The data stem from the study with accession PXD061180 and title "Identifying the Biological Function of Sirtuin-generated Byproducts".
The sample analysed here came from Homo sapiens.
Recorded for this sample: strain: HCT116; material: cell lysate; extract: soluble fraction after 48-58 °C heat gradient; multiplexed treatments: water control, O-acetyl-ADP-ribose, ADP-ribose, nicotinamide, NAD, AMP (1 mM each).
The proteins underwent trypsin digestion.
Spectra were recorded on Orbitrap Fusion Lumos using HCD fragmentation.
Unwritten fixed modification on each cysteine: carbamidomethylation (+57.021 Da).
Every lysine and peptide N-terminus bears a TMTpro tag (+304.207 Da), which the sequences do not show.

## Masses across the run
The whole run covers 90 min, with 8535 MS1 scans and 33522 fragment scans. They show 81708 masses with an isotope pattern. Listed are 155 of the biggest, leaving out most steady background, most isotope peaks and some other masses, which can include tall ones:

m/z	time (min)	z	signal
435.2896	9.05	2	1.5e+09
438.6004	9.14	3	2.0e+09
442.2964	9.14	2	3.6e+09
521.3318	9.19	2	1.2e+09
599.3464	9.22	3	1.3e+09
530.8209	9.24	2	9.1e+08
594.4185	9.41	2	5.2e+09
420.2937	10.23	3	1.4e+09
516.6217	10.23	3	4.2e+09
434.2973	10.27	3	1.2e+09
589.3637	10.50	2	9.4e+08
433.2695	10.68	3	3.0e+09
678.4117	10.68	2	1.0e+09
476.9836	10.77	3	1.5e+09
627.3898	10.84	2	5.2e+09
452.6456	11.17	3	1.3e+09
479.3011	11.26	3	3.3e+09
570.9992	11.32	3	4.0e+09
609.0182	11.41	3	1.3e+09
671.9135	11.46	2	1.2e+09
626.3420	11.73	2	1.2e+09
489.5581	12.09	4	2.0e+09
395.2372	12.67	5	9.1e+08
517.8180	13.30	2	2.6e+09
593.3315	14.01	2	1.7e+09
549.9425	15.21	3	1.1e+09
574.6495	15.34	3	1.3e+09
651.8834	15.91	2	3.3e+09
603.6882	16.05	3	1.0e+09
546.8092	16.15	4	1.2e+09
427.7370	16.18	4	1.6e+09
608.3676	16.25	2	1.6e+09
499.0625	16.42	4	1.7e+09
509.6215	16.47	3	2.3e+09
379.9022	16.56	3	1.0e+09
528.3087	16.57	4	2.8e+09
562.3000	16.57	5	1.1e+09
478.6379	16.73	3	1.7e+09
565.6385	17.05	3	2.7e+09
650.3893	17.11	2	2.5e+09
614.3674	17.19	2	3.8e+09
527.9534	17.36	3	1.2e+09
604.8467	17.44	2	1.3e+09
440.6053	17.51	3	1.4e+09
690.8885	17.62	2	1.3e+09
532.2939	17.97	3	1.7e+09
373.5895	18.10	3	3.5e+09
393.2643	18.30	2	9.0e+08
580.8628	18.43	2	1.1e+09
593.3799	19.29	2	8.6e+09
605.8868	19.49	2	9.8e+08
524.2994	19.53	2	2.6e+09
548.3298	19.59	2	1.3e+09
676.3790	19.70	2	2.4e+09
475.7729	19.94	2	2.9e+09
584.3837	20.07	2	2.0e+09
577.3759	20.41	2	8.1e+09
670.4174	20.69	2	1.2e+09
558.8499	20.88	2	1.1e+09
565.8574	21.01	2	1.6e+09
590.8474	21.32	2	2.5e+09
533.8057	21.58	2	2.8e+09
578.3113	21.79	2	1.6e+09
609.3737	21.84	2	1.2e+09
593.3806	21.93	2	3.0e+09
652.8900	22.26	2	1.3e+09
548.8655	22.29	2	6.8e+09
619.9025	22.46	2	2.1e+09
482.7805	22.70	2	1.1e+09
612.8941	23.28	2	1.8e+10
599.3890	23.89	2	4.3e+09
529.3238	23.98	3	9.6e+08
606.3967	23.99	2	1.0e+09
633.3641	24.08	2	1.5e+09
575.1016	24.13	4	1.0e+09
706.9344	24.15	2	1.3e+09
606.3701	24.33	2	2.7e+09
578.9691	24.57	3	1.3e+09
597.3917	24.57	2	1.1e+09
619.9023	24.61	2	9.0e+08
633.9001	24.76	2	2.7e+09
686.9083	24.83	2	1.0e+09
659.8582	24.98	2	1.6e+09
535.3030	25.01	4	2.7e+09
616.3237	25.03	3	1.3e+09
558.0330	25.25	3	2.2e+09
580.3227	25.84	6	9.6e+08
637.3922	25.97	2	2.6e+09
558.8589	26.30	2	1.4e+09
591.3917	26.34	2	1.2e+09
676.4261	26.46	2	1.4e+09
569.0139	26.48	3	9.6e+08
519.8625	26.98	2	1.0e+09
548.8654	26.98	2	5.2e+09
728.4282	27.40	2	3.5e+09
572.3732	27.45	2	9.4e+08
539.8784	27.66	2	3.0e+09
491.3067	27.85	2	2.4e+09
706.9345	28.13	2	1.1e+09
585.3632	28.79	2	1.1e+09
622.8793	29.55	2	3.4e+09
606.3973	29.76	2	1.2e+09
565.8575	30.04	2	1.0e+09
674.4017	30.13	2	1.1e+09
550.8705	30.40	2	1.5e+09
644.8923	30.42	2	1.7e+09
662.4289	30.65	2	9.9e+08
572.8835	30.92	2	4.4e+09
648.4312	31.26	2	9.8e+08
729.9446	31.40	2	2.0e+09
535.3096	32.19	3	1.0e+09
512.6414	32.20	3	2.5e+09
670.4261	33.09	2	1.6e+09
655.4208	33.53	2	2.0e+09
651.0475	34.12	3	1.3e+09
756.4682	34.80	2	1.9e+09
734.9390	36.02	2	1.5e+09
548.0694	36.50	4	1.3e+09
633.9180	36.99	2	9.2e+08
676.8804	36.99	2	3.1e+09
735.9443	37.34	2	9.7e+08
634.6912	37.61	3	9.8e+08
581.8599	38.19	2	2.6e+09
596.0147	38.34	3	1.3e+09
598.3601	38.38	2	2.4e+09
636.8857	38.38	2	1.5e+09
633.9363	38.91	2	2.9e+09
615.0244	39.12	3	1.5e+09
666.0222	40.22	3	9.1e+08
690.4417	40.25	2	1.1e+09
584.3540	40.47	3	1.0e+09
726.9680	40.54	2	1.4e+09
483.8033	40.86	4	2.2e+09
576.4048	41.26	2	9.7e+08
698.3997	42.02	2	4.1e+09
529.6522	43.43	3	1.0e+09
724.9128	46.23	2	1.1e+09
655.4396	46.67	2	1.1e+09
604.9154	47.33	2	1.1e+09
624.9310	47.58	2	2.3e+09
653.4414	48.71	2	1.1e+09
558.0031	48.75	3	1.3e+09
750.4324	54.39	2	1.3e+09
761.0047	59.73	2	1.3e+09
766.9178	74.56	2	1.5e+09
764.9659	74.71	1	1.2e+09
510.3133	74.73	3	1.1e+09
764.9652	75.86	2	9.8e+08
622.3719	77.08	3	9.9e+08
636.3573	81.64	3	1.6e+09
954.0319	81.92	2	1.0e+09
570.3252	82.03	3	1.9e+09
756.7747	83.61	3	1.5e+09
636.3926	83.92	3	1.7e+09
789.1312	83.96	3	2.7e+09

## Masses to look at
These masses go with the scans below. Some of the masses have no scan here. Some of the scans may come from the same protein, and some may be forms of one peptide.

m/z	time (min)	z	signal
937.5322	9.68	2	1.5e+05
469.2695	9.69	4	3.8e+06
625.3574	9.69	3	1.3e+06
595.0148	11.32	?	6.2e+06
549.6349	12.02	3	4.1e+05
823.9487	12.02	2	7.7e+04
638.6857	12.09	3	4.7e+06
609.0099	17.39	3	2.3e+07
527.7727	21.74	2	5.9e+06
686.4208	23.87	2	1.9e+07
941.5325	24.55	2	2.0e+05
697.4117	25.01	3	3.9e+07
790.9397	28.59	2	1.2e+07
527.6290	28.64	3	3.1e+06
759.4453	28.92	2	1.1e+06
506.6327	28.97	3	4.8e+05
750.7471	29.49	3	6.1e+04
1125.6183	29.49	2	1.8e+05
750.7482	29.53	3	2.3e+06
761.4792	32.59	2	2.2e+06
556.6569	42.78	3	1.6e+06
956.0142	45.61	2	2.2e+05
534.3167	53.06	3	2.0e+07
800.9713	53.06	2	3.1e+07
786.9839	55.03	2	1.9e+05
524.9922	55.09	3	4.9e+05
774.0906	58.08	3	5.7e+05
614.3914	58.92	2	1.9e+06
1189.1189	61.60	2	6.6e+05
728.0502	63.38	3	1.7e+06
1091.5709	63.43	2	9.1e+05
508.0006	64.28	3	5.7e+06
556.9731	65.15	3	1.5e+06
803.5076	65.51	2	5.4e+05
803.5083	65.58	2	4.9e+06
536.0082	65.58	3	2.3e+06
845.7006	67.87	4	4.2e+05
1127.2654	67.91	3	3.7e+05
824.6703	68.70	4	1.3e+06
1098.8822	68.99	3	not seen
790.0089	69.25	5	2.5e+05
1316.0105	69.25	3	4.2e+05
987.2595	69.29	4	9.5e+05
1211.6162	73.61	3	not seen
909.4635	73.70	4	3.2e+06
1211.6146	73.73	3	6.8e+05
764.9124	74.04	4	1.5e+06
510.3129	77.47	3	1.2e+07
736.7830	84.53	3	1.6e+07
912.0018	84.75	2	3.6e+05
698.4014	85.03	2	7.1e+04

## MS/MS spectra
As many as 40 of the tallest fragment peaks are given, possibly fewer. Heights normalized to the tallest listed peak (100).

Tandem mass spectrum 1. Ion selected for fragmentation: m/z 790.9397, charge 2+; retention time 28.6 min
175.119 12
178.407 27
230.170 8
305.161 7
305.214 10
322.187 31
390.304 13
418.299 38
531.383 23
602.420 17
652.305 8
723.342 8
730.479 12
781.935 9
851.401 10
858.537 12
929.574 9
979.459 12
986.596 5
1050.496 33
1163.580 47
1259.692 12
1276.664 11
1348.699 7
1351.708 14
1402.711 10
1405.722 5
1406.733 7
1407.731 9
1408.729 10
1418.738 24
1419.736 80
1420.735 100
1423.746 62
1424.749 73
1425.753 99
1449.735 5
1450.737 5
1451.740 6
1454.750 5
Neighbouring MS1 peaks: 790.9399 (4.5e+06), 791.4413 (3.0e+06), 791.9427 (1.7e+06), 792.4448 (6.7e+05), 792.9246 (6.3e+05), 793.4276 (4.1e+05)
Best match: LLAQQAGSGEFR (0.99)
From: Coiled-coil domain-containing protein 85C (CCDC85C, A6NKD9)
Peak assignments: 1163.580 [y11+], 418.299 [b1+], 1050.496 [y10+], 322.187 [y2+], 531.383 [b2+], 602.420 [b3+], 390.304 [a1+], 979.459 [y9+], 1259.692 [b10+], 730.479 [b4+], 175.119 [y1+], 858.537 [b5+], 305.214 [tag ion], 851.401 [y8+], 929.574 [b6+], 781.935 [precursor-H2O++], 723.342 [y7+], 652.305 [y6+], 305.161 [y2-NH3+], 986.596 [b7+]

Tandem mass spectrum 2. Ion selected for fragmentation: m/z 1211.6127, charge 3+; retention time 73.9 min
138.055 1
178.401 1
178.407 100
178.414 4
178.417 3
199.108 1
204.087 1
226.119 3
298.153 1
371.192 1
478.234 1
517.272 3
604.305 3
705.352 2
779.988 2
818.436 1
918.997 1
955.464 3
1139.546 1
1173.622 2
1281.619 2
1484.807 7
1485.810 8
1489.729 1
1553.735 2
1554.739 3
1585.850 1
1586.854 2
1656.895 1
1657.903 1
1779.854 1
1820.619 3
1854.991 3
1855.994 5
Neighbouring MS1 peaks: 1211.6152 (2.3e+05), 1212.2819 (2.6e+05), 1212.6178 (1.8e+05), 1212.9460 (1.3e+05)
Best match: FGAM(+15.99)GGGGPSAAGGGTPQPTATPTLNQLLTSPSSAR (0.90)
From: AT-rich interactive domain-containing protein 1A (ARID1A, O14497)
Peak assignments: 1485.810 [y14+ isotope], 1484.807 [y14+], 1855.994 [y18+ isotope], 604.305 [y6+], 517.272 [y5+], 955.464 [b8+], 1854.991 [y18+], 1554.739 [b16+ isotope], 1553.735 [b16+], 705.352 [y7+], 1173.622 [y11+], 1281.619 [b12+], 1586.854 [y15+ isotope], 1139.546 [b10+], 1657.903 [y16+ isotope], 818.436 [y8+], 1585.850 [y15+], 1656.895 [y16+], 1489.729 [b16-CH4SO+], 918.997 [y18-H2O++]

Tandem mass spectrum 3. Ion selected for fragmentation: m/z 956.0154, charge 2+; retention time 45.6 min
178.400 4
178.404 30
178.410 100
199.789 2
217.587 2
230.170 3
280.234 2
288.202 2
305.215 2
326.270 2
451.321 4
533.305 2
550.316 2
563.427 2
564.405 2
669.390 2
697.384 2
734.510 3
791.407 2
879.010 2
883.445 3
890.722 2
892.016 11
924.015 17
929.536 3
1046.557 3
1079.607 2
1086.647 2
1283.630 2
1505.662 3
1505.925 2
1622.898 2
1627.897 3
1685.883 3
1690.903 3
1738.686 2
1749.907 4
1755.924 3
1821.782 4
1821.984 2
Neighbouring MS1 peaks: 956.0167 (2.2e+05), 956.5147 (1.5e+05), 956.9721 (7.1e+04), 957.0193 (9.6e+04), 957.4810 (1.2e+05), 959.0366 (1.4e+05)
Best match: ASSFADM(+15.99)M(+15.99)GILK (0.90)
From: Mitochondrial fission regulator 1-like (MTFR1L, Q9H019)
Peak assignments: 924.015 [precursor-CH4SO++], 451.321 [y1+], 883.445 [b6+], 734.510 [y4+], 564.405 [y2+], 669.390 [a4+], 305.215 [tag ion], 1283.630 [b10-CH4SO+], 550.316 [b3+], 1079.607 [y7-CH4SO+], 697.384 [b4+]

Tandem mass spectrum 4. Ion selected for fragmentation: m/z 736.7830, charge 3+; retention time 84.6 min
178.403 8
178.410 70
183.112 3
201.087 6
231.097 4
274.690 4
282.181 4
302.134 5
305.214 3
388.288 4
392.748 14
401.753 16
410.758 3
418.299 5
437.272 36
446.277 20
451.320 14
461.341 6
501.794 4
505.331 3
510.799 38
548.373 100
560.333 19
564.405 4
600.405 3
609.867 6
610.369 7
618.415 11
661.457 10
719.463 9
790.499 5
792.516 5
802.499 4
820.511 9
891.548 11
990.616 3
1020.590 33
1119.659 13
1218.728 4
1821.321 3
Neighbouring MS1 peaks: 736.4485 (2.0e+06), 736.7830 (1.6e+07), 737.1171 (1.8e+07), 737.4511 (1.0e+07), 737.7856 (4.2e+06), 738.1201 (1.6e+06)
Best match: SLLTTAEVVVTEIPK (0.95)
From: 60 kDa heat shock protein, mitochondrial (HSPD1, P10809)
Peak assignments: 548.373 [y2+], 437.272 [y5-H2O++], 1020.590 [b7+], 446.277 [y5++], 451.320 [y1+], 1119.659 [b8+], 618.415 [b3+], 891.548 [b6+], 661.457 [y3+], 820.511 [b5+], 719.463 [b4+], 201.087 [int AE], 302.134 [int TAE], 792.516 [a5+], 790.499 [y4+], 1218.728 [b9+], 231.097 [int TE], 802.499 [b5-H2O+], 274.690 [y2++], 990.616 [y6+], 505.331 [b2+], 305.214 [tag ion], 600.405 [b3-H2O+]

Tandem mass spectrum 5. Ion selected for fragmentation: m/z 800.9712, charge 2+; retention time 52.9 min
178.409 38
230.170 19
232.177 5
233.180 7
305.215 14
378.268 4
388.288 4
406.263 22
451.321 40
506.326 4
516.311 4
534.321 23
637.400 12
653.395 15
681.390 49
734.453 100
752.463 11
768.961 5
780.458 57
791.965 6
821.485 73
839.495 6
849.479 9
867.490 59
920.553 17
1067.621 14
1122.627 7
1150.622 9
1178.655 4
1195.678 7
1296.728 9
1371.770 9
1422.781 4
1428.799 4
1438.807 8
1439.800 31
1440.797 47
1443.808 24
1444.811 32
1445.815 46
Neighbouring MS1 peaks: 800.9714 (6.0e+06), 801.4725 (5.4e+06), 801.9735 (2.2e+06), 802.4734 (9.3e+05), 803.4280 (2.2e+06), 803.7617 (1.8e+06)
Best match: TQFVSPWK (0.99)
From: AP-3 complex subunit beta-1 (AP3B1, O00203)
Peak assignments: 734.453 [y3+], 821.485 [y4+], 867.490 [b5+], 780.458 [b4+], 681.390 [b3+], 451.321 [y1+], 534.321 [b2+], 406.263 [b1+], 920.553 [y5+], 653.395 [a3+], 305.215 [tag ion], 1067.621 [y6+], 637.400 [y2+], 752.463 [a4+], 849.479 [b5-H2O+], 1150.622 [b7+], 1195.678 [y7+], 1122.627 [a7+], 839.495 [a5+], 791.965 [precursor-H2O++], 1178.655 [y7-NH3+], 378.268 [a1+], 516.311 [b2-H2O+], 506.326 [a2+]

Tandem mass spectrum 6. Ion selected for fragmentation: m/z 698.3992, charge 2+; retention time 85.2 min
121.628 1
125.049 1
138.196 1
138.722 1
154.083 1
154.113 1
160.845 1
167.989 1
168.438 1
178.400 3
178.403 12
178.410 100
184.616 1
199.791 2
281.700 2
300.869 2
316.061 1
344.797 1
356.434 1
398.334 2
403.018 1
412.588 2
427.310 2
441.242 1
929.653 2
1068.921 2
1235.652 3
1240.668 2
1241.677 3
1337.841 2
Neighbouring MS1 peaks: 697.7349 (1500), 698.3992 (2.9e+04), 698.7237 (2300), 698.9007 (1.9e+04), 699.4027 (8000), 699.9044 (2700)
Best match: unknown

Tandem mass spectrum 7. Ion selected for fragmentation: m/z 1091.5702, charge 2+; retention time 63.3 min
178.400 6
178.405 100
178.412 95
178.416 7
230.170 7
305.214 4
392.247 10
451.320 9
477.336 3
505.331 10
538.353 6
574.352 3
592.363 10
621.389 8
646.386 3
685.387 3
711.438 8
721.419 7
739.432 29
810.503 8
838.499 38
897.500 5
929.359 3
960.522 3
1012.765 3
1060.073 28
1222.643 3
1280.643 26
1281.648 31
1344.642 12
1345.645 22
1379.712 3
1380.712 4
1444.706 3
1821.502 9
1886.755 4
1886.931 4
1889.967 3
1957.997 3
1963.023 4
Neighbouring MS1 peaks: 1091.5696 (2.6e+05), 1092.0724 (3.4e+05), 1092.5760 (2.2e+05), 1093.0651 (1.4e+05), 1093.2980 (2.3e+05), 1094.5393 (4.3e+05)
Best match: SLSFVPGNDFEM(+15.99)SK (0.99)
From: AT-rich interactive domain-containing protein 1A (ARID1A, O14497)
Peak assignments: 838.499 [b5+], 1281.648 [y9-CH4SO+ isotope], 739.432 [b4+], 1280.643 [y9-CH4SO+], 1344.642 [y9+], 505.331 [b2+], 392.247 [b1+], 592.363 [b3+], 451.320 [y1+], 810.503 [a5+], 621.389 [y3-CH4SO+], 711.438 [a4+], 721.419 [b4-H2O+], 538.353 [y2+], 897.500 [y5-CH4SO+], 305.214 [tag ion], 1380.712 [y10-CH4SO+ isotope], 685.387 [y3+], 574.352 [b3-H2O+], 477.336 [a2+], 1379.712 [y10-CH4SO+]

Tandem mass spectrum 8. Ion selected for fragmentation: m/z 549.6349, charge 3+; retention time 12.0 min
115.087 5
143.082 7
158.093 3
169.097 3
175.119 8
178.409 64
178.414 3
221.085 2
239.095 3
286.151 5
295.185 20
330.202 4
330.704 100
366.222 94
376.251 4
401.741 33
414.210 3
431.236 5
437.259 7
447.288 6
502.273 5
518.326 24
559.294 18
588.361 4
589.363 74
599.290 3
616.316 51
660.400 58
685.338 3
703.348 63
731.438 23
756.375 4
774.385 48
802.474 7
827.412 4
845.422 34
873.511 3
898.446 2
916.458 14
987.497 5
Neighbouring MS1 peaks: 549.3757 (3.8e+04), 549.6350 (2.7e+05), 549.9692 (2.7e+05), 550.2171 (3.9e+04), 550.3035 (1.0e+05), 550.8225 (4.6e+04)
Best match: AAAAAAAAASGGAQQR (0.99)
From: AT-rich interactive domain-containing protein 1A (ARID1A, O14497)
Peak assignments: 589.363 [b4+], 703.348 [y7+], 660.400 [b5+], 616.316 [y6+], 774.385 [y8+], 845.422 [y9+], 518.326 [b3+], 731.438 [b6+], 559.294 [y5+], 916.458 [y10+], 175.119 [y1+], 802.474 [b7+], 143.082 [int AA], 447.288 [b2+], 987.497 [y11+], 286.151 [y2-NH3+], 115.087 [int AA-CO], 431.236 [y3+], 502.273 [y4+], 827.412 [y9-H2O+], 376.251 [b1+], 756.375 [y8-H2O+], 873.511 [b8+], 599.290 [y6-NH3+], 414.210 [y3-NH3+], 685.338 [y7-H2O+], 158.093 [y1-NH3+], 898.446 [y10-H2O+]

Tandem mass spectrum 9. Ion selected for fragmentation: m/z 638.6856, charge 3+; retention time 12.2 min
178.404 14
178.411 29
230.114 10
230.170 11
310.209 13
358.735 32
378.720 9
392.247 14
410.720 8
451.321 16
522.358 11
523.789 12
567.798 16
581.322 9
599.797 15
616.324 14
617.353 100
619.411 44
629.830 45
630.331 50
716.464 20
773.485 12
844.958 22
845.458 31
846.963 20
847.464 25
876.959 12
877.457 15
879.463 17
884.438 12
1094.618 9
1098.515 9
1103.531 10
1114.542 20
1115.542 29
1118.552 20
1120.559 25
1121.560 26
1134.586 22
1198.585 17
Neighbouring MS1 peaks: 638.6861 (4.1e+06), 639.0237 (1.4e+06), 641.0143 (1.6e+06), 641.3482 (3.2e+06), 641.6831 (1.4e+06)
Best match: RPM(+15.99)DGTYGPPAK (0.99)
From: AT-rich interactive domain-containing protein 1A (ARID1A, O14497)
Peak assignments: 617.353 [precursor-CH4SO+++], 619.411 [y3+], 358.735 [y4++], 1134.586 [b8-CH4SO+], 716.464 [y4+], 1198.585 [b8+], 451.321 [y1+], 599.797 [b8++], 877.457 [b5+], 310.209 [y3++], 773.485 [y5+], 522.358 [y2+], 1094.618 [y8+], 410.720 [b4++]

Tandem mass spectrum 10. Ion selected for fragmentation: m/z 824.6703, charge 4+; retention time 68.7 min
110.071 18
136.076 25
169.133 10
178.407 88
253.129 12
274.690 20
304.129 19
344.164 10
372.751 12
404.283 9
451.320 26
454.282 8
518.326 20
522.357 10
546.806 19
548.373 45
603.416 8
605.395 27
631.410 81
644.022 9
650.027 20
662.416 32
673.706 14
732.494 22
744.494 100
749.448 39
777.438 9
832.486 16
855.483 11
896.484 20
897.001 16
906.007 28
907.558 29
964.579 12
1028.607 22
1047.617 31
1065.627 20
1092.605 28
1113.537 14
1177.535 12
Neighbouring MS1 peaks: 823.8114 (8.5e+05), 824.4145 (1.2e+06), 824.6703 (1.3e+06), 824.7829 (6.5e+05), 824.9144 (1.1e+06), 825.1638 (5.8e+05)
Best match: VNLIYGTISDGCTEQSCPVM(+15.99)SGGPK at M+1 (0.90)
From: MOB kinase activator 3A (MOB3A, Q96BX8)
Peak assignments: 744.494 [b4+], 631.410 [b3+], 548.373 [y2+], 749.448 [y5+], 662.416 [y4+], 1047.617 [b7-H2O+], 907.558 [b5+], 1092.605 [y8+], 605.395 [y3+], 451.320 [y1+], 136.076 [imm Y], 1028.607 [y8-CH4SO+], 518.326 [b2+], 274.690 [y2++], 896.484 [y6+], 1065.627 [b7+], 546.806 [y8++], 832.486 [y6-CH4SO+], 964.579 [b6+], 344.164 [int PVM(+15.99)], 404.283 [b1+], 603.416 [a3+]

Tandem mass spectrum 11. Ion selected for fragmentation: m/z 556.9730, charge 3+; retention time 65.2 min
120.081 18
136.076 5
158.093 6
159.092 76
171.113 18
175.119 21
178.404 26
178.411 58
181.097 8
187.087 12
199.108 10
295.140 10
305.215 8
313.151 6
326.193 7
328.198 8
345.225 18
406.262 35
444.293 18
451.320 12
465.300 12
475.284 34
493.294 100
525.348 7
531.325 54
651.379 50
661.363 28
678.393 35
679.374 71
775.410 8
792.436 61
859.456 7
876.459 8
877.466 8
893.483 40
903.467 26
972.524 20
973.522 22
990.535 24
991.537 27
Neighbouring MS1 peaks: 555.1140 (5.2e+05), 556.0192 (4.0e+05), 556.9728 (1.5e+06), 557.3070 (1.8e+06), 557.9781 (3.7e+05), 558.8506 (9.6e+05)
Best match: TSWPTNFSVGIR (0.99)
From: Neutral cholesterol ester hydrolase 1 (NCEH1, Q6PIU2)
Peak assignments: 493.294 [b2+], 159.092 [imm W], 679.374 [b3+], 792.436 [y7+], 531.325 [y5+], 651.379 [a3+], 893.483 [y8+], 406.262 [b1+], 678.393 [y6+], 475.284 [b2-H2O+], 661.363 [b3-H2O+], 991.537 [y9+ isotope], 990.535 [y9+], 973.522 [y9-H2O+ isotope], 175.119 [y1+], 972.524 [y9-H2O+], 171.113 [int GI], 345.225 [y3+], 444.293 [y4+], 120.081 [imm F], 465.300 [a2+], 199.108 [int PT], 295.140 [int PTN-H2O], 305.215 [tag ion], 775.410 [y7-NH3+], 328.198 [y3-NH3+], 181.097 [int PT-H2O], 877.466 [b5+], 876.459 [y8-NH3+], 859.456 [b5-H2O+], 313.151 [int PTN], 158.093 [y1-NH3+]

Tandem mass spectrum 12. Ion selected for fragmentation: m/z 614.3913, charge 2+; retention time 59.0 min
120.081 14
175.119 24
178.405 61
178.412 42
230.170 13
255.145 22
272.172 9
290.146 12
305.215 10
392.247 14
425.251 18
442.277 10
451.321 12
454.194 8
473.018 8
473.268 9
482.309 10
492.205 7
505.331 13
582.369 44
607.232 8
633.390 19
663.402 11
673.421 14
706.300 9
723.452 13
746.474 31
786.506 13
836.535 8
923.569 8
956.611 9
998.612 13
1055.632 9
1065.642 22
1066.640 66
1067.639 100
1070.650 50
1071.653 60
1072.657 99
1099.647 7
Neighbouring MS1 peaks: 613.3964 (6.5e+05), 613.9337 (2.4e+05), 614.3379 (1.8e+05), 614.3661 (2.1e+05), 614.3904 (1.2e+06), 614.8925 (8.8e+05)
Best match: SLQLLPPR (0.98)
From: Isoform 4 of Ral GTPase-activating protein subunit alpha-1 (RALGAPA1, Q6GYQ0-4)
Peak assignments: 746.474 [b4+], 175.119 [y1+], 255.145 [y2-NH3+], 633.390 [b3+], 392.247 [b1+], 505.331 [b2+], 723.452 [y6+], 482.309 [y4+], 305.215 [tag ion], 272.172 [y2+], 956.611 [b6+], 836.535 [y7+]

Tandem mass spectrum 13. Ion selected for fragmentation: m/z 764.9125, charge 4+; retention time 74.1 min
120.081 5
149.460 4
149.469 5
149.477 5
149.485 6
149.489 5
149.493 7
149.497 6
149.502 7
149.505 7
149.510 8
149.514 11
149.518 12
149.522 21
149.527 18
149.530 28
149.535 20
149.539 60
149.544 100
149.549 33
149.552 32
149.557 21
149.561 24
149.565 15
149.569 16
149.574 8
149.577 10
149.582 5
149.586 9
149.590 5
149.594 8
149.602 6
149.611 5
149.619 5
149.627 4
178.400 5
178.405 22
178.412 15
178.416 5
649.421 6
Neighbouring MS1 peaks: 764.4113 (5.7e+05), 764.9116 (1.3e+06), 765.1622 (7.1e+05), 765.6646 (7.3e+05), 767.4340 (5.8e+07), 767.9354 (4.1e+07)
Best match: LAAEAGNVTRPPTDLSFNFDANK (0.55)
From: Dystrobrevin beta (DTNB, O60941), if the peptide is right
Peak assignments: 120.081 [imm F]

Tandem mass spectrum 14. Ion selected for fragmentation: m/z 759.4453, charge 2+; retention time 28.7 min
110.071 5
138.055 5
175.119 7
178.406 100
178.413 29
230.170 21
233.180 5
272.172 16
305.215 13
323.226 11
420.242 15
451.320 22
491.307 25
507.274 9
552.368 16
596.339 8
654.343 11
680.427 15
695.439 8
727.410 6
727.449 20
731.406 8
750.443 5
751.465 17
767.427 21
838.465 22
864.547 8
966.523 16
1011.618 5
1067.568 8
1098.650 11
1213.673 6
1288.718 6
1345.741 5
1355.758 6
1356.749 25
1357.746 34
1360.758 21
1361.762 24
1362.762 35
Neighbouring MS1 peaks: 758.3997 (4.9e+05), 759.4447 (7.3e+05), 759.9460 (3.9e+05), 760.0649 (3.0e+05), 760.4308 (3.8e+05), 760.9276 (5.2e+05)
Best match: DSFLAQTK (0.99)
From: Telomere-associated protein RIF1 (RIF1, Q5UIP0)
Peak assignments: 451.320 [y1+], 838.465 [b5+], 767.427 [b4+], 751.465 [y4+], 966.523 [b6+], 552.368 [y2+], 680.427 [y3+], 420.242 [b1+], 305.215 [tag ion], 654.343 [b3+], 1098.650 [y7+], 507.274 [b2+], 864.547 [y5+], 1067.568 [b7+], 750.443 [precursor-H2O++], 1011.618 [y6+]

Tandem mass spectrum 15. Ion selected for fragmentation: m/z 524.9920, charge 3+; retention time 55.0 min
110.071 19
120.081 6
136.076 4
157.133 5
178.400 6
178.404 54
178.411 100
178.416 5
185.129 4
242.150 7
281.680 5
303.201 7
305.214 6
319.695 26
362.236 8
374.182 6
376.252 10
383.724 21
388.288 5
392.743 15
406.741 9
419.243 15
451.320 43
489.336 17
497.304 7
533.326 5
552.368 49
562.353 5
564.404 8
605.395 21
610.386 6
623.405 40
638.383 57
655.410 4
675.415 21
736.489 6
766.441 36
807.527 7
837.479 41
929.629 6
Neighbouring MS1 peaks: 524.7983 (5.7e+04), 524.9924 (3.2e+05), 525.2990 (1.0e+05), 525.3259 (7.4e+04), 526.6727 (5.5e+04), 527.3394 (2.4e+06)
Best match: GYLQALATK (0.99)
From: Serine/threonine-protein kinase MRCK gamma (CDC42BPG, Q6DT37)
Peak assignments: 638.383 [b3+], 552.368 [y2+], 451.320 [y1+], 837.479 [b5+], 623.405 [y3+], 766.441 [b4+], 605.395 [y3-H2O+], 362.236 [b1+], 303.201 [y3-H2O++], 497.304 [a2+], 242.150 [int LQ], 807.527 [y5+], 610.386 [a3+], 305.214 [tag ion], 736.489 [y4+], 157.133 [int AL-CO], 136.076 [imm Y], 185.129 [int AL]

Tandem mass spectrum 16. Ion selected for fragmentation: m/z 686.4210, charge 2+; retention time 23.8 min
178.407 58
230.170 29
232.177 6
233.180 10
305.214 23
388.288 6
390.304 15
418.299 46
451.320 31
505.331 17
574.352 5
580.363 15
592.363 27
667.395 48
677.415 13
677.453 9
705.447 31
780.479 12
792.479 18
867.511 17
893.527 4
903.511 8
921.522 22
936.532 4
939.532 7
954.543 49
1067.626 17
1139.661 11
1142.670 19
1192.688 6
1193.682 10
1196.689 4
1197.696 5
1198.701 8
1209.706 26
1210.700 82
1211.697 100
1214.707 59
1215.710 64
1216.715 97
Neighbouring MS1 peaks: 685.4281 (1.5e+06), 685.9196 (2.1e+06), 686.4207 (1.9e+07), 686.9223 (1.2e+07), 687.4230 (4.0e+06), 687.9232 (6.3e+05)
Best match: ISSLSEK (0.60); or LSSISEK (0.30); or LSSLSEK (0.05)
I/L variants: identical fragment masses.
From: Telomere-associated protein RIF1 (RIF1, Q5UIP0) (or a close relative)
Peak assignments, assuming the first: 954.543 [y6+], 667.395 [y3+], 418.299 [b1+], 451.320 [y1+], 705.447 [b4+], 592.363 [b3+], 305.214 [tag ion], 921.522 [b6+], 792.479 [b5+], 505.331 [b2+], 867.511 [y5+], 580.363 [y2+], 390.304 [a1+], 677.415 [precursor-H2O++], 780.479 [y4+], 677.453 [a4+], 903.511 [b6-H2O+], 574.352 [b3-H2O+], 893.527 [a6+], 936.532 [y6-H2O+]

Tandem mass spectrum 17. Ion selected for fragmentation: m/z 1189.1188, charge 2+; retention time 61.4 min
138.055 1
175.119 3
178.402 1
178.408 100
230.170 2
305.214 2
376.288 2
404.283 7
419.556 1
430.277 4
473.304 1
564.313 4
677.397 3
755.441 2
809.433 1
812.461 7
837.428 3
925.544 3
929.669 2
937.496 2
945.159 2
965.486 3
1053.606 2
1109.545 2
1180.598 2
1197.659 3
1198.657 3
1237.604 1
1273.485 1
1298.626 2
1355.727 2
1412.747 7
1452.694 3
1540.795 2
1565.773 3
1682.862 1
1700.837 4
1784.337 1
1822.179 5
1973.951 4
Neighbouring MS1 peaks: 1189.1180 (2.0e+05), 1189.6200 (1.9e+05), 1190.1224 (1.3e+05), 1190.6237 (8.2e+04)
Best match: VCLCQGSAGSGAIGPVEAAIR (0.99)
From: BolA-like protein 1 (BOLA1, Q9Y3E2)
Peak assignments: 404.283 [b1+], 1412.747 [y16+], 812.461 [y8+], 1700.837 [y18+], 1973.951 [y20+], 430.277 [y4+], 564.313 [b2+], 965.486 [b5+], 1452.694 [b12+], 1565.773 [b13+], 925.544 [y9+], 837.428 [b4+], 1198.657 [y13+ isotope], 1197.659 [y13+], 175.119 [y1+], 677.397 [b3+], 1540.795 [y17+], 1355.727 [y15+], 937.496 [a5+], 1109.545 [b7+], 305.214 [tag ion], 376.288 [a1+], 1053.606 [y11+], 755.441 [y7+], 809.433 [a4+], 1237.604 [b9+]

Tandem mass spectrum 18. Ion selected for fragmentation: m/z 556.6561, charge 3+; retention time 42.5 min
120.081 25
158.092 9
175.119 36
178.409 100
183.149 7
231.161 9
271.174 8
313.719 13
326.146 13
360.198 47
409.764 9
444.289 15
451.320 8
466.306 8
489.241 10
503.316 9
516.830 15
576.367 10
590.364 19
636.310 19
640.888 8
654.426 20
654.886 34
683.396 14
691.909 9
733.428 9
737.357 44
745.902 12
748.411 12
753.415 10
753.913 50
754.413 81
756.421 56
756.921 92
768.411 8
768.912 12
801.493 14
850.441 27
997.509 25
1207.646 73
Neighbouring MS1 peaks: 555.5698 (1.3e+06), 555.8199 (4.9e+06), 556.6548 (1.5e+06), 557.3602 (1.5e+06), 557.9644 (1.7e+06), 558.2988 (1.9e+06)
Best match: RPIFITFEGQR (0.99)
From: Single Ig IL-1-related receptor (SIGIRR, Q6IA17)
Peak assignments: 1207.646 [y10+], 360.198 [y3+], 737.357 [y6+], 175.119 [y1+], 654.886 [b8++], 850.441 [y7+], 120.081 [imm F], 997.509 [y8+], 654.426 [b3-NH3+], 636.310 [y5+], 590.364 [b7++], 516.830 [b6++], 801.493 [b4-NH3+], 683.396 [b9++], 489.241 [y4+], 409.764 [b4++], 158.092 [y1-NH3+], 231.161 [b1++], 466.306 [b5++], 271.174 [b2-NH3++]

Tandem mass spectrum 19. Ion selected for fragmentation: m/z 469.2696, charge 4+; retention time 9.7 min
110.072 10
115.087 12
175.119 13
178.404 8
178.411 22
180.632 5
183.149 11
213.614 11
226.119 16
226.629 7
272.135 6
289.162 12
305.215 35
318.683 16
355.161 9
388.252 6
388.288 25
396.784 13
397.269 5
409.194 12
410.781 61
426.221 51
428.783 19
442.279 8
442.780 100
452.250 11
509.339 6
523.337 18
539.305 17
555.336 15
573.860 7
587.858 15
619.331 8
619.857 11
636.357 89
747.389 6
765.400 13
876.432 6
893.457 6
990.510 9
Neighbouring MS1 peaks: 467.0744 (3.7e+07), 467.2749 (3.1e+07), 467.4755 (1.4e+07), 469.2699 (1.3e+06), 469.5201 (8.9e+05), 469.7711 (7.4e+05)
Best match: M(+15.99)KPQEPIHNR (0.99)
From: Phosphatidylinositol-3,5-bisphosphate 3-phosphatase MTMR2 (MTMR2, Q13614)
Peak assignments: 442.780 [b2++], 636.357 [y5+], 426.221 [y3+], 305.215 [tag ion], 539.305 [y4+], 318.683 [y5++], 226.119 [int PQ], 555.336 [b4++], 765.400 [y6+], 175.119 [y1+], 289.162 [y2+], 409.194 [y3-NH3+], 619.857 [b5++], 213.614 [y3++], 452.250 [b1+], 110.072 [imm H], 990.510 [y8+], 355.161 [int PQE], 619.331 [y5-NH3+], 876.432 [y7-NH3+], 747.389 [y6-H2O+], 893.457 [y7+], 272.135 [y2-NH3+]

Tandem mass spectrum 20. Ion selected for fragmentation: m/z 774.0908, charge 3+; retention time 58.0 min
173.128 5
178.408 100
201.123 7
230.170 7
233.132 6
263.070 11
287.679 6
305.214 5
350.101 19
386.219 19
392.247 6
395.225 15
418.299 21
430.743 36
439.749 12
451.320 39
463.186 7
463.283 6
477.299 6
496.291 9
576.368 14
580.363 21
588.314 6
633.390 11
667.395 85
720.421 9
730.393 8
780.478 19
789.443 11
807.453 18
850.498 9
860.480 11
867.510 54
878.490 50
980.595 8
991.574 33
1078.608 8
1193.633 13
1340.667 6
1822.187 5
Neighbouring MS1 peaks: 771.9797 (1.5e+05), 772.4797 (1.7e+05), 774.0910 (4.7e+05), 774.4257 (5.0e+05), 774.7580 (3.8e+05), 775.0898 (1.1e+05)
Best match: SALGSSALSDM(+15.99)ISISEK (0.99)
From: Tyrosine-protein kinase Fer (FER, P16591)
Peak assignments: 667.395 [y3+], 867.510 [y5+], 878.490 [b7+], 451.320 [y1+], 991.574 [b8+], 580.363 [y2+], 350.101 [int SDM(+15.99)], 780.478 [y4+], 807.453 [b6+], 576.368 [b3+], 1193.633 [b10+], 633.390 [b4+], 860.480 [b7-H2O+], 263.070 [int DM(+15.99)], 789.443 [b6-H2O+], 850.498 [a7+], 720.421 [b5+], 1078.608 [b9+], 980.595 [y6+], 201.123 [int LS], 463.186 [int LSDM(+15.99)], 463.283 [b2+], 1340.667 [b11+], 392.247 [b1+], 305.214 [tag ion], 173.128 [int LS-CO]

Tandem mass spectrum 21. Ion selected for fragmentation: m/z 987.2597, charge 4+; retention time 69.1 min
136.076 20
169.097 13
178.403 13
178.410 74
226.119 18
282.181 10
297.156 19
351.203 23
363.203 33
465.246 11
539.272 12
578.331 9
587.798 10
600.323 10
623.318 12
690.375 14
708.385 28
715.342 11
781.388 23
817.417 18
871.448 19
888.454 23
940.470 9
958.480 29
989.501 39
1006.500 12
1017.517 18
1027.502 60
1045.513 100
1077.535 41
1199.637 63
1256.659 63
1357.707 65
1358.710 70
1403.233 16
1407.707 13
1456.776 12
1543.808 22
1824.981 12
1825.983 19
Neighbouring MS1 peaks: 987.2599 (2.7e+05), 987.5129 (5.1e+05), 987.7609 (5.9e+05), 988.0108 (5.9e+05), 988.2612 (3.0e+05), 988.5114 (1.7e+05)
Best match: TSAGSYSSPPPAPYSAPQAPALSVTGPITANSEQIAR (0.90)
From: TOM1-like protein 2 (TOM1L2, Q6ZVM7)
Peak assignments: 1045.513 [b8+], 1358.710 [y13+ isotope], 1357.707 [y13+], 1199.637 [y11+], 1256.659 [y12+], 1027.502 [b8-H2O+], 989.501 [y9+], 363.203 [int PPPA], 958.480 [b7+], 708.385 [b5+], 888.454 [y8+], 1543.808 [y15+], 136.076 [imm Y], 297.156 [int APQ], 1825.983 [y18+ isotope], 871.448 [b6+], 226.119 [int PQ], 1017.517 [a8+], 817.417 [y7+], 690.375 [b5-H2O+], 1407.707 [b12+], 169.097 [int PA], 1456.776 [y14+], 623.318 [int PPPAPY], 1824.981 [y18+], 465.246 [int PQAPA], 600.323 [y11++], 282.181 [int PAL], 940.470 [b7-H2O+], 578.331 [int PQAPAL]

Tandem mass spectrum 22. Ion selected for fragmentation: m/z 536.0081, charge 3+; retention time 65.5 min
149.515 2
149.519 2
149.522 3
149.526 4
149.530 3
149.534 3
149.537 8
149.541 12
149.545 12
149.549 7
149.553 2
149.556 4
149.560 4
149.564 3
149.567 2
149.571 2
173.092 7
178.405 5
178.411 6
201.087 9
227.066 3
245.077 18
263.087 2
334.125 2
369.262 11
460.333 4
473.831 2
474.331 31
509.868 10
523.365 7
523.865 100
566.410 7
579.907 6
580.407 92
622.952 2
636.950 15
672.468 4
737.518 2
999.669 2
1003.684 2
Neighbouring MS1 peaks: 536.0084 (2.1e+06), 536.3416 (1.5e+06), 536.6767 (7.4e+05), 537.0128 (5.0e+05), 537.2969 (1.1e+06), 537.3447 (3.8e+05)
Best match: KPLVIIAED (0.99)
From: 60 kDa heat shock protein, mitochondrial (HSPD1, P10809)
Peak assignments: 523.865 [b4++], 580.407 [b5++], 474.331 [b3++], 245.077 [y2-H2O+], 636.950 [b6++], 369.262 [b1++], 201.087 [int AE], 173.092 [int AE-CO], 672.468 [b7++], 737.518 [b1+], 263.087 [y2+], 334.125 [y3+]

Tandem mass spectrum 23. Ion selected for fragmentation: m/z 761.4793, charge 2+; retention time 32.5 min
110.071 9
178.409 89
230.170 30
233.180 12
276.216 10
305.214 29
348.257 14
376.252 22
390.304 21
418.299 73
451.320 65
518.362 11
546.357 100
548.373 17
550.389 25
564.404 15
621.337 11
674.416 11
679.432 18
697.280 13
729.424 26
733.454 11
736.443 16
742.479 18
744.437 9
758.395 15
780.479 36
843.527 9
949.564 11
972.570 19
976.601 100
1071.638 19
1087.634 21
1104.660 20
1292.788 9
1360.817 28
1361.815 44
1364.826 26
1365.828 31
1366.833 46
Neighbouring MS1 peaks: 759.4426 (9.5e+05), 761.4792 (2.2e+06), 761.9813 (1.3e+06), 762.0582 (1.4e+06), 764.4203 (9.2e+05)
Best match: LQPVTEVK (0.99)
From: Isoform 4 of Ral GTPase-activating protein subunit alpha-1 (RALGAPA1, Q6GYQ0-4) (or a close relative)
Peak assignments: 976.601 [y6+], 546.357 [b2+], 418.299 [b1+], 451.320 [y1+], 780.479 [y4+], 305.214 [tag ion], 550.389 [y2+], 390.304 [a1+], 1087.634 [y7-NH3+], 1104.660 [y7+], 1071.638 [b7+], 972.570 [b6+], 679.432 [y3+], 742.479 [b4+], 518.362 [a2+], 843.527 [b5+]

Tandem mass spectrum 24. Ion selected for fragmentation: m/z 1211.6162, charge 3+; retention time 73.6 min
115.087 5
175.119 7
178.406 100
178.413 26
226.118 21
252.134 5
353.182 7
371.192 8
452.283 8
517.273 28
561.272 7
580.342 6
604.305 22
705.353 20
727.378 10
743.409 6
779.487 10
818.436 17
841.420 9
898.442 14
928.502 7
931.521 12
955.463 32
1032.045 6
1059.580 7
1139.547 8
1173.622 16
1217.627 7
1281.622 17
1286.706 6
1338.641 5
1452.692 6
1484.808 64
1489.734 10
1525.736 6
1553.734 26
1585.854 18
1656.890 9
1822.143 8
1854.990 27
Same precursor as scan 2 and at about the same time. Shared peaks include scan 2's y6+, y7+, y8+, y11+, y14+, y15+, y16+ and y18+.
Best match: FGAM(+15.99)GGGGPSAAGGGTPQPTATPTLNQLLTSPSSAR (0.99)
From: AT-rich interactive domain-containing protein 1A (ARID1A, O14497)
Peak assignments: 1484.808 [y14+], 955.463 [b8+], 517.273 [y5+], 1854.990 [y18+], 1553.734 [b16+], 604.305 [y6+], 226.118 [int PQ], 705.353 [y7+], 1585.854 [y15+], 818.436 [y8+], 1281.622 [b12+], 1173.622 [y11+], 898.442 [b7+], 931.521 [y9+], 1489.734 [b16-CH4SO+], 727.378 [b4+], 1656.890 [y16+], 841.420 [b6+], 371.192 [int PTAT], 452.283 [b1+], 1139.547 [b10+], 1059.580 [y10+], 175.119 [y1+], 1217.627 [b12-CH4SO+], 353.182 [y7++], 1032.045 [y20-NH3++], 1525.736 [a16+], 580.342 [b3+], 1286.706 [y12+], 1452.692 [b15+], 1338.641 [b13+]

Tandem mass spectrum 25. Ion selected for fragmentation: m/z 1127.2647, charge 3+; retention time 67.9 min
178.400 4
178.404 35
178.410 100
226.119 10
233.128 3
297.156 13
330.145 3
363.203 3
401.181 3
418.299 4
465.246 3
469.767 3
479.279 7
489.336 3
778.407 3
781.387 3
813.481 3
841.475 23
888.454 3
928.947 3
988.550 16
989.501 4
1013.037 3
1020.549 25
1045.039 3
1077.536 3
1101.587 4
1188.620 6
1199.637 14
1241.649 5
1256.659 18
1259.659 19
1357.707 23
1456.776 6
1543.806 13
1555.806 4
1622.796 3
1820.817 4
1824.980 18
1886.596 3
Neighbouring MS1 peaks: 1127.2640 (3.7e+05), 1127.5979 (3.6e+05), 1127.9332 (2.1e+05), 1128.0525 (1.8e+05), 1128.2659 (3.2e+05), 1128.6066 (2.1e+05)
Compared with scan 21, this peptide measures about 566.24 Da lighter. Shared peaks include that scan's y8+, y9+, y11+, y12+, y13+, y14+, y15+ and y18+. Moved by the same mass: scan 21's b8+ to 479.279 (b2+ here), b12+ to 841.475 (b6+ here).
Best match: SSPPPAPYSAPQAPALSVTGPITANSEQIAR (0.90)
From: TOM1-like protein 2 (TOM1L2, Q6ZVM7)
Peak assignments: 1357.707 [y13+], 841.475 [b6+], 1259.659 [b10+], 1256.659 [y12+], 1824.980 [y18+], 1199.637 [y11+], 1543.806 [y15+], 297.156 [int APQ], 479.279 [b2+], 1456.776 [y14+], 1188.620 [b9+], 1241.649 [b10-H2O+], 1101.587 [b8+], 989.501 [y9+], 1555.806 [b13+], 888.454 [y8+], 465.246 [int PQAPA], 363.203 [int PPPA], 813.481 [a6+]

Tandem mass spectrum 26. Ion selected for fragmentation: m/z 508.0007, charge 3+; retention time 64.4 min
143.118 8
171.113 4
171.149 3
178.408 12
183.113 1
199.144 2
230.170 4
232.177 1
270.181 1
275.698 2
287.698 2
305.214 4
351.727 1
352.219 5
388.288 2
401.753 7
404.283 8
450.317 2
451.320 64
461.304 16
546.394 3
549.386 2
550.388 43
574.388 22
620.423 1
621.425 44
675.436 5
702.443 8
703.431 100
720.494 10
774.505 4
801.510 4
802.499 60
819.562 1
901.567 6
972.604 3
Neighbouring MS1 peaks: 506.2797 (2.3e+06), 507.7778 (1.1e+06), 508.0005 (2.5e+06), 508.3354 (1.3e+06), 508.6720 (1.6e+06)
Best match: VGLQ(+0.98)VVAVK (0.99)
From: 60 kDa heat shock protein, mitochondrial (HSPD1, P10809)
Peak assignments: 703.431 [b4+], 451.320 [y1+], 802.499 [b5+], 621.425 [y3+], 550.388 [y2+], 574.388 [b3+], 461.304 [b2+], 720.494 [y4+], 143.118 [int GL-CO], 404.283 [b1+], 901.567 [b6+], 675.436 [a4+], 171.113 [int GL], 774.505 [a5+], 305.214 [tag ion], 972.604 [b7+], 546.394 [a3+], 171.149 [int VV-CO], 275.698 [y2++], 199.144 [int VV], 270.181 [int VVA], 819.562 [y5+]

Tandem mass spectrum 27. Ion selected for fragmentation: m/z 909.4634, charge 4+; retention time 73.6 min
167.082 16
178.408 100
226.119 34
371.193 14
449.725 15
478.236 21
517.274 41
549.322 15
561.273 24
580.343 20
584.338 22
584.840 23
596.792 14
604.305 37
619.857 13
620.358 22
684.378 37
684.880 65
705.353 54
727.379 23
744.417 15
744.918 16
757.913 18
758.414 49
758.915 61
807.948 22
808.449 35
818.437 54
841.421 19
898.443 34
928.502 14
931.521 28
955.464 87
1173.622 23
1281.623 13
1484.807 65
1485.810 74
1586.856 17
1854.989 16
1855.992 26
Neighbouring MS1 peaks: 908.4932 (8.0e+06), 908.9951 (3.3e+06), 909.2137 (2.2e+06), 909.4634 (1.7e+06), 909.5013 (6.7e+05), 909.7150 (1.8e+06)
Best match: FGAM(+15.99)GGGGPSAAGGGTPQPTATPTLNQLLTSPSSAR at M+2 (0.90)
From: AT-rich interactive domain-containing protein 1A (ARID1A, O14497)
Peak assignments: 955.464 [b8+], 1485.810 [y14+ isotope], 1484.807 [y14+], 705.353 [y7+], 818.437 [y8+], 517.274 [y5+], 604.305 [y6+], 898.443 [b7+], 931.521 [y9+], 1855.992 [y18+ isotope], 1173.622 [y11+], 727.379 [b4+], 580.343 [b3+], 841.421 [b6+], 1854.989 [y18+], 371.193 [int PTAT], 1281.623 [b12+]

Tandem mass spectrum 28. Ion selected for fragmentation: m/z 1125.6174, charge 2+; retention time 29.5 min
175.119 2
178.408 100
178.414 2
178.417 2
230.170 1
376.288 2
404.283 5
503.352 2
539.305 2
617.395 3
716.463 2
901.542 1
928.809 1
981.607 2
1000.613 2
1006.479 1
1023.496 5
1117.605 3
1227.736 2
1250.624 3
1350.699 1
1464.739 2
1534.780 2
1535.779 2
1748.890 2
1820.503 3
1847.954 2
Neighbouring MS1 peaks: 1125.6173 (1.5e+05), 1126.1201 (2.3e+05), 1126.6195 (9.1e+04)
Best match: VVNVANVGAVPSGQDNIHR (0.99)
From: AP-3 complex subunit beta-1 (AP3B1, O00203)
Peak assignments: 1023.496 [y9+], 404.283 [b1+], 617.395 [b3+], 1250.624 [y12+], 175.119 [y1+], 539.305 [y4+], 716.463 [b4+], 376.288 [a1+], 1535.779 [y15+ isotope], 503.352 [b2+], 1227.736 [b10+], 1000.613 [b7+], 1534.780 [y15+], 901.542 [b6+], 1006.479 [y9-NH3+]

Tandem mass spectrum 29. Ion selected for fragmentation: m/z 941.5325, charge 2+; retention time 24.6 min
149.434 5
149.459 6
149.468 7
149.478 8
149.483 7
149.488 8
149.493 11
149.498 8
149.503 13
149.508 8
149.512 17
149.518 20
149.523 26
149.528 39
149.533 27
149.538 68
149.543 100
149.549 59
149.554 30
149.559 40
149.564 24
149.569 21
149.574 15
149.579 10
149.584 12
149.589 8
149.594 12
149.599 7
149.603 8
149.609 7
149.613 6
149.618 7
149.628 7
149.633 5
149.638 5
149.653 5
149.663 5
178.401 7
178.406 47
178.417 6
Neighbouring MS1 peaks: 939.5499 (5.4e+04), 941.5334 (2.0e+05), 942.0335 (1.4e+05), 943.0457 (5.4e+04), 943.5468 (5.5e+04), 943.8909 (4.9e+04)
Best match: LYHNEVEIEK (0.60)
From: Structural maintenance of chromosomes protein 1A (SMC1A, Q14683), if the peptide is right
Peak assignments: none

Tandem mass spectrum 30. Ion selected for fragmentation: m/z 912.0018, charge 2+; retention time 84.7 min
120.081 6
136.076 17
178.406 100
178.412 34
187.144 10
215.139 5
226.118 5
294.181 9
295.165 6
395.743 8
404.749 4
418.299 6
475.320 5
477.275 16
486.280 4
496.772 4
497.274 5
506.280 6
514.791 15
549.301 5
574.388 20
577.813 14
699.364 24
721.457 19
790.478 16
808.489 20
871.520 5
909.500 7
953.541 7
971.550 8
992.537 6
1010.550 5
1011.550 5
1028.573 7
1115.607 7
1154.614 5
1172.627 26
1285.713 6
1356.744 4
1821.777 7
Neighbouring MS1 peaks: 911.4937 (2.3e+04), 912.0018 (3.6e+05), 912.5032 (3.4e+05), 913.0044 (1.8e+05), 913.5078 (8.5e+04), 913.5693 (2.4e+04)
Best match: IGVFSYGSGLAATLY (0.99)
From: Hydroxymethylglutaryl-CoA synthase, cytoplasmic (HMGCS1, Q01581)
Peak assignments: 1172.627 [b9+], 808.489 [b5+], 574.388 [b3+], 721.457 [b4+], 136.076 [imm Y], 790.478 [b5-H2O+], 971.550 [b6+], 1028.573 [b7+], 953.541 [b6-H2O+], 1115.607 [b8+], 1285.713 [b10+], 418.299 [b1+], 295.165 [y2+], 120.081 [imm F], 1154.614 [b9-H2O+], 475.320 [b2+], 1356.744 [b11+]

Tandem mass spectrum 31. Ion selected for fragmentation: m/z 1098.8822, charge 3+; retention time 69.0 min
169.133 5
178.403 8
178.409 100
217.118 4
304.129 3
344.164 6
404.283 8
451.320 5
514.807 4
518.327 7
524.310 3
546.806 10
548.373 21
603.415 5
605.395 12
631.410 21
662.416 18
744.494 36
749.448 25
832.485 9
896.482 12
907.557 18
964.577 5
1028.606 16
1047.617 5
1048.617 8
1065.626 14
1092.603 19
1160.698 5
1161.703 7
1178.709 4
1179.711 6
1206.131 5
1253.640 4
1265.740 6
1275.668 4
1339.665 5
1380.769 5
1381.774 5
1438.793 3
Best match: VNLIYGTISDGCTEQSCPVM(+15.99)SGGPK (0.99)
From: MOB kinase activator 3A (MOB3A, Q96BX8)
Peak assignments: 744.494 [b4+], 749.448 [y5+], 548.373 [y2+], 631.410 [b3+], 1092.603 [y8+], 907.557 [b5+], 662.416 [y4+], 1028.606 [y8-CH4SO+], 1065.626 [b7+], 896.482 [y6+], 605.395 [y3+], 546.806 [y8++], 832.485 [y6-CH4SO+], 404.283 [b1+], 518.327 [b2+], 1161.703 [b8-H2O+ isotope], 1179.711 [b8+ isotope], 344.164 [int PVM(+15.99)], 1265.740 [b9+], 1381.774 [b10+ isotope], 1160.698 [b8-H2O+], 451.320 [y1+], 1047.617 [b7-H2O+], 1380.769 [b10+], 1339.665 [y10+], 964.577 [b6+], 603.415 [a3+], 1178.709 [b8+], 514.807 [y8-CH4SO++], 1275.668 [y10-CH4SO+]

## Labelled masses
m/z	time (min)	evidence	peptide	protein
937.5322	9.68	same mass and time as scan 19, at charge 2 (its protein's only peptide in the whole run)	M(+15.99)KPQEPIHNR	MTMR2 (rests on one peptide)
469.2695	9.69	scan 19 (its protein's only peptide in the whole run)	M(+15.99)KPQEPIHNR	MTMR2 (rests on one peptide)
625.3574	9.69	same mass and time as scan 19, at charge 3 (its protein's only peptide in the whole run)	M(+15.99)KPQEPIHNR	MTMR2 (rests on one peptide)
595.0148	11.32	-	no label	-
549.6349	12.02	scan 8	AAAAAAAAASGGAQQR	ARID1A
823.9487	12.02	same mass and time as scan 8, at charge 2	AAAAAAAAASGGAQQR	ARID1A
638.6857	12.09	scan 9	RPM(+15.99)DGTYGPPAK	ARID1A
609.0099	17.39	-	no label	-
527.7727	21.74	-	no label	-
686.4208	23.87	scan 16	ISSLSEK (I or L uncertain)	RIF1 (or a close relative)
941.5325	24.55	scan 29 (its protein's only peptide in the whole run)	LYHNEVEIEK (uncertain)	SMC1A, if the peptide is right (rests on one peptide)
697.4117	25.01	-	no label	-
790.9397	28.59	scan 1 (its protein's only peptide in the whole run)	LLAQQAGSGEFR	CCDC85C (rests on one peptide)
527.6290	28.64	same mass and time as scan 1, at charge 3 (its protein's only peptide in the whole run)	LLAQQAGSGEFR	CCDC85C (rests on one peptide)
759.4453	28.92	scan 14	DSFLAQTK	RIF1
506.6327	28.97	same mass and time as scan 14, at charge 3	DSFLAQTK	RIF1
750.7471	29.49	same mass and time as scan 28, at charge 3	VVNVANVGAVPSGQDNIHR	AP3B1
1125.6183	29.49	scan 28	VVNVANVGAVPSGQDNIHR	AP3B1
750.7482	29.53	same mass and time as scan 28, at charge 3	VVNVANVGAVPSGQDNIHR	AP3B1
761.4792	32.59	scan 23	LQPVTEVK	RALGAPA1 (or a close relative)
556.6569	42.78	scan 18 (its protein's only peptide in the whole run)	RPIFITFEGQR	SIGIRR (rests on one peptide)
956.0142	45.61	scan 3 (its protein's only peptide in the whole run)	ASSFADM(+15.99)M(+15.99)GILK	MTFR1L (rests on one peptide)
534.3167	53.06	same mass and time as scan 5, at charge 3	TQFVSPWK	AP3B1
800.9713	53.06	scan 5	TQFVSPWK	AP3B1
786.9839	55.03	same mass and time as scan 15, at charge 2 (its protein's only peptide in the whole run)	GYLQALATK	CDC42BPG (rests on one peptide)
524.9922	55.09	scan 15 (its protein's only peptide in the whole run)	GYLQALATK	CDC42BPG (rests on one peptide)
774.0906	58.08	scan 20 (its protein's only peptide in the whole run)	SALGSSALSDM(+15.99)ISISEK	FER (rests on one peptide)
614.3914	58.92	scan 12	SLQLLPPR	RALGAPA1
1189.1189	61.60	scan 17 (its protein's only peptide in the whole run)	VCLCQGSAGSGAIGPVEAAIR	BOLA1 (rests on one peptide)
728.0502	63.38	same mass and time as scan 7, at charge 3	SLSFVPGNDFEM(+15.99)SK	ARID1A
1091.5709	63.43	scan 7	SLSFVPGNDFEM(+15.99)SK	ARID1A
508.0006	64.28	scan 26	VGLQ(+0.98)VVAVK	HSPD1
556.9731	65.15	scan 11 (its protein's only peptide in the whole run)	TSWPTNFSVGIR	NCEH1 (rests on one peptide)
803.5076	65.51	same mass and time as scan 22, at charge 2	KPLVIIAED	HSPD1
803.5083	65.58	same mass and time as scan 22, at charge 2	KPLVIIAED	HSPD1
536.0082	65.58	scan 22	KPLVIIAED	HSPD1
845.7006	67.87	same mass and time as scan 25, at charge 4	SSPPPAPYSAPQAPALSVTGPITANSEQIAR	TOM1L2
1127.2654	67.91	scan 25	SSPPPAPYSAPQAPALSVTGPITANSEQIAR	TOM1L2
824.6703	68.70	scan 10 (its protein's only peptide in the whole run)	VNLIYGTISDGCTEQSCPVM(+15.99)SGGPK at M+1	MOB3A (rests on one peptide)
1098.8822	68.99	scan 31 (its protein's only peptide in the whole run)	VNLIYGTISDGCTEQSCPVM(+15.99)SGGPK	MOB3A (rests on one peptide)
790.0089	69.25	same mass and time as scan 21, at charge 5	TSAGSYSSPPPAPYSAPQAPALSVTGPITANSEQIAR	TOM1L2
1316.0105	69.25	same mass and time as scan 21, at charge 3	TSAGSYSSPPPAPYSAPQAPALSVTGPITANSEQIAR	TOM1L2
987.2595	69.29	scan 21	TSAGSYSSPPPAPYSAPQAPALSVTGPITANSEQIAR	TOM1L2
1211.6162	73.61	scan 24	FGAM(+15.99)GGGGPSAAGGGTPQPTATPTLNQLLTSPSSAR	ARID1A
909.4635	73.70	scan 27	FGAM(+15.99)GGGGPSAAGGGTPQPTATPTLNQLLTSPSSAR at M+2	ARID1A
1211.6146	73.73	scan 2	FGAM(+15.99)GGGGPSAAGGGTPQPTATPTLNQLLTSPSSAR	ARID1A
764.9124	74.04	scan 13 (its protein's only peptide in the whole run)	LAAEAGNVTRPPTDLSFNFDANK (uncertain)	DTNB, if the peptide is right (rests on one peptide)
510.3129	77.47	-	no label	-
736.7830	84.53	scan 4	SLLTTAEVVVTEIPK	HSPD1
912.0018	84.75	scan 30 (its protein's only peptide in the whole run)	IGVFSYGSGLAATLY	HMGCS1 (rests on one peptide)
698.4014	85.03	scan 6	no label	-

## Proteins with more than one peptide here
- Scans 2, 7, 8, 9, 24 and 27: 4 peptides of AT-rich interactive domain-containing protein 1A (ARID1A, O14497). These scans cover residues 271-306, 341-356, 1371-1382 and 1990-2003 of its 2285 residues.
- Scans 4, 22 and 26: 3 peptides of 60 kDa heat shock protein, mitochondrial (HSPD1, P10809). These scans cover residues 269-277, 293-301 and 537-551 of its 573 residues.
- Scans 5 and 28: 2 peptides of AP-3 complex subunit beta-1 (AP3B1, O00203). These scans cover residues 254-261 and 1026-1044 of its 1094 residues.
- Scans 12 and 23: 2 peptides of Isoform 4 of Ral GTPase-activating protein subunit alpha-1 (RALGAPA1, Q6GYQ0-4). These scans cover residues 1487-1494 and 1915-1922 of its 1961 residues. 1 of the peptides could also come from a close relative.
- Scans 14 and 16: 2 peptides of Telomere-associated protein RIF1 (RIF1, Q5UIP0). These scans cover residues 1007-1014 and 1705-1711 of its 2472 residues. 1 of the peptides could also come from a close relative.
- Scans 21 and 25: 2 peptides of TOM1-like protein 2 (TOM1L2, Q6ZVM7). These scans cover residues 187-223 of its 507 residues.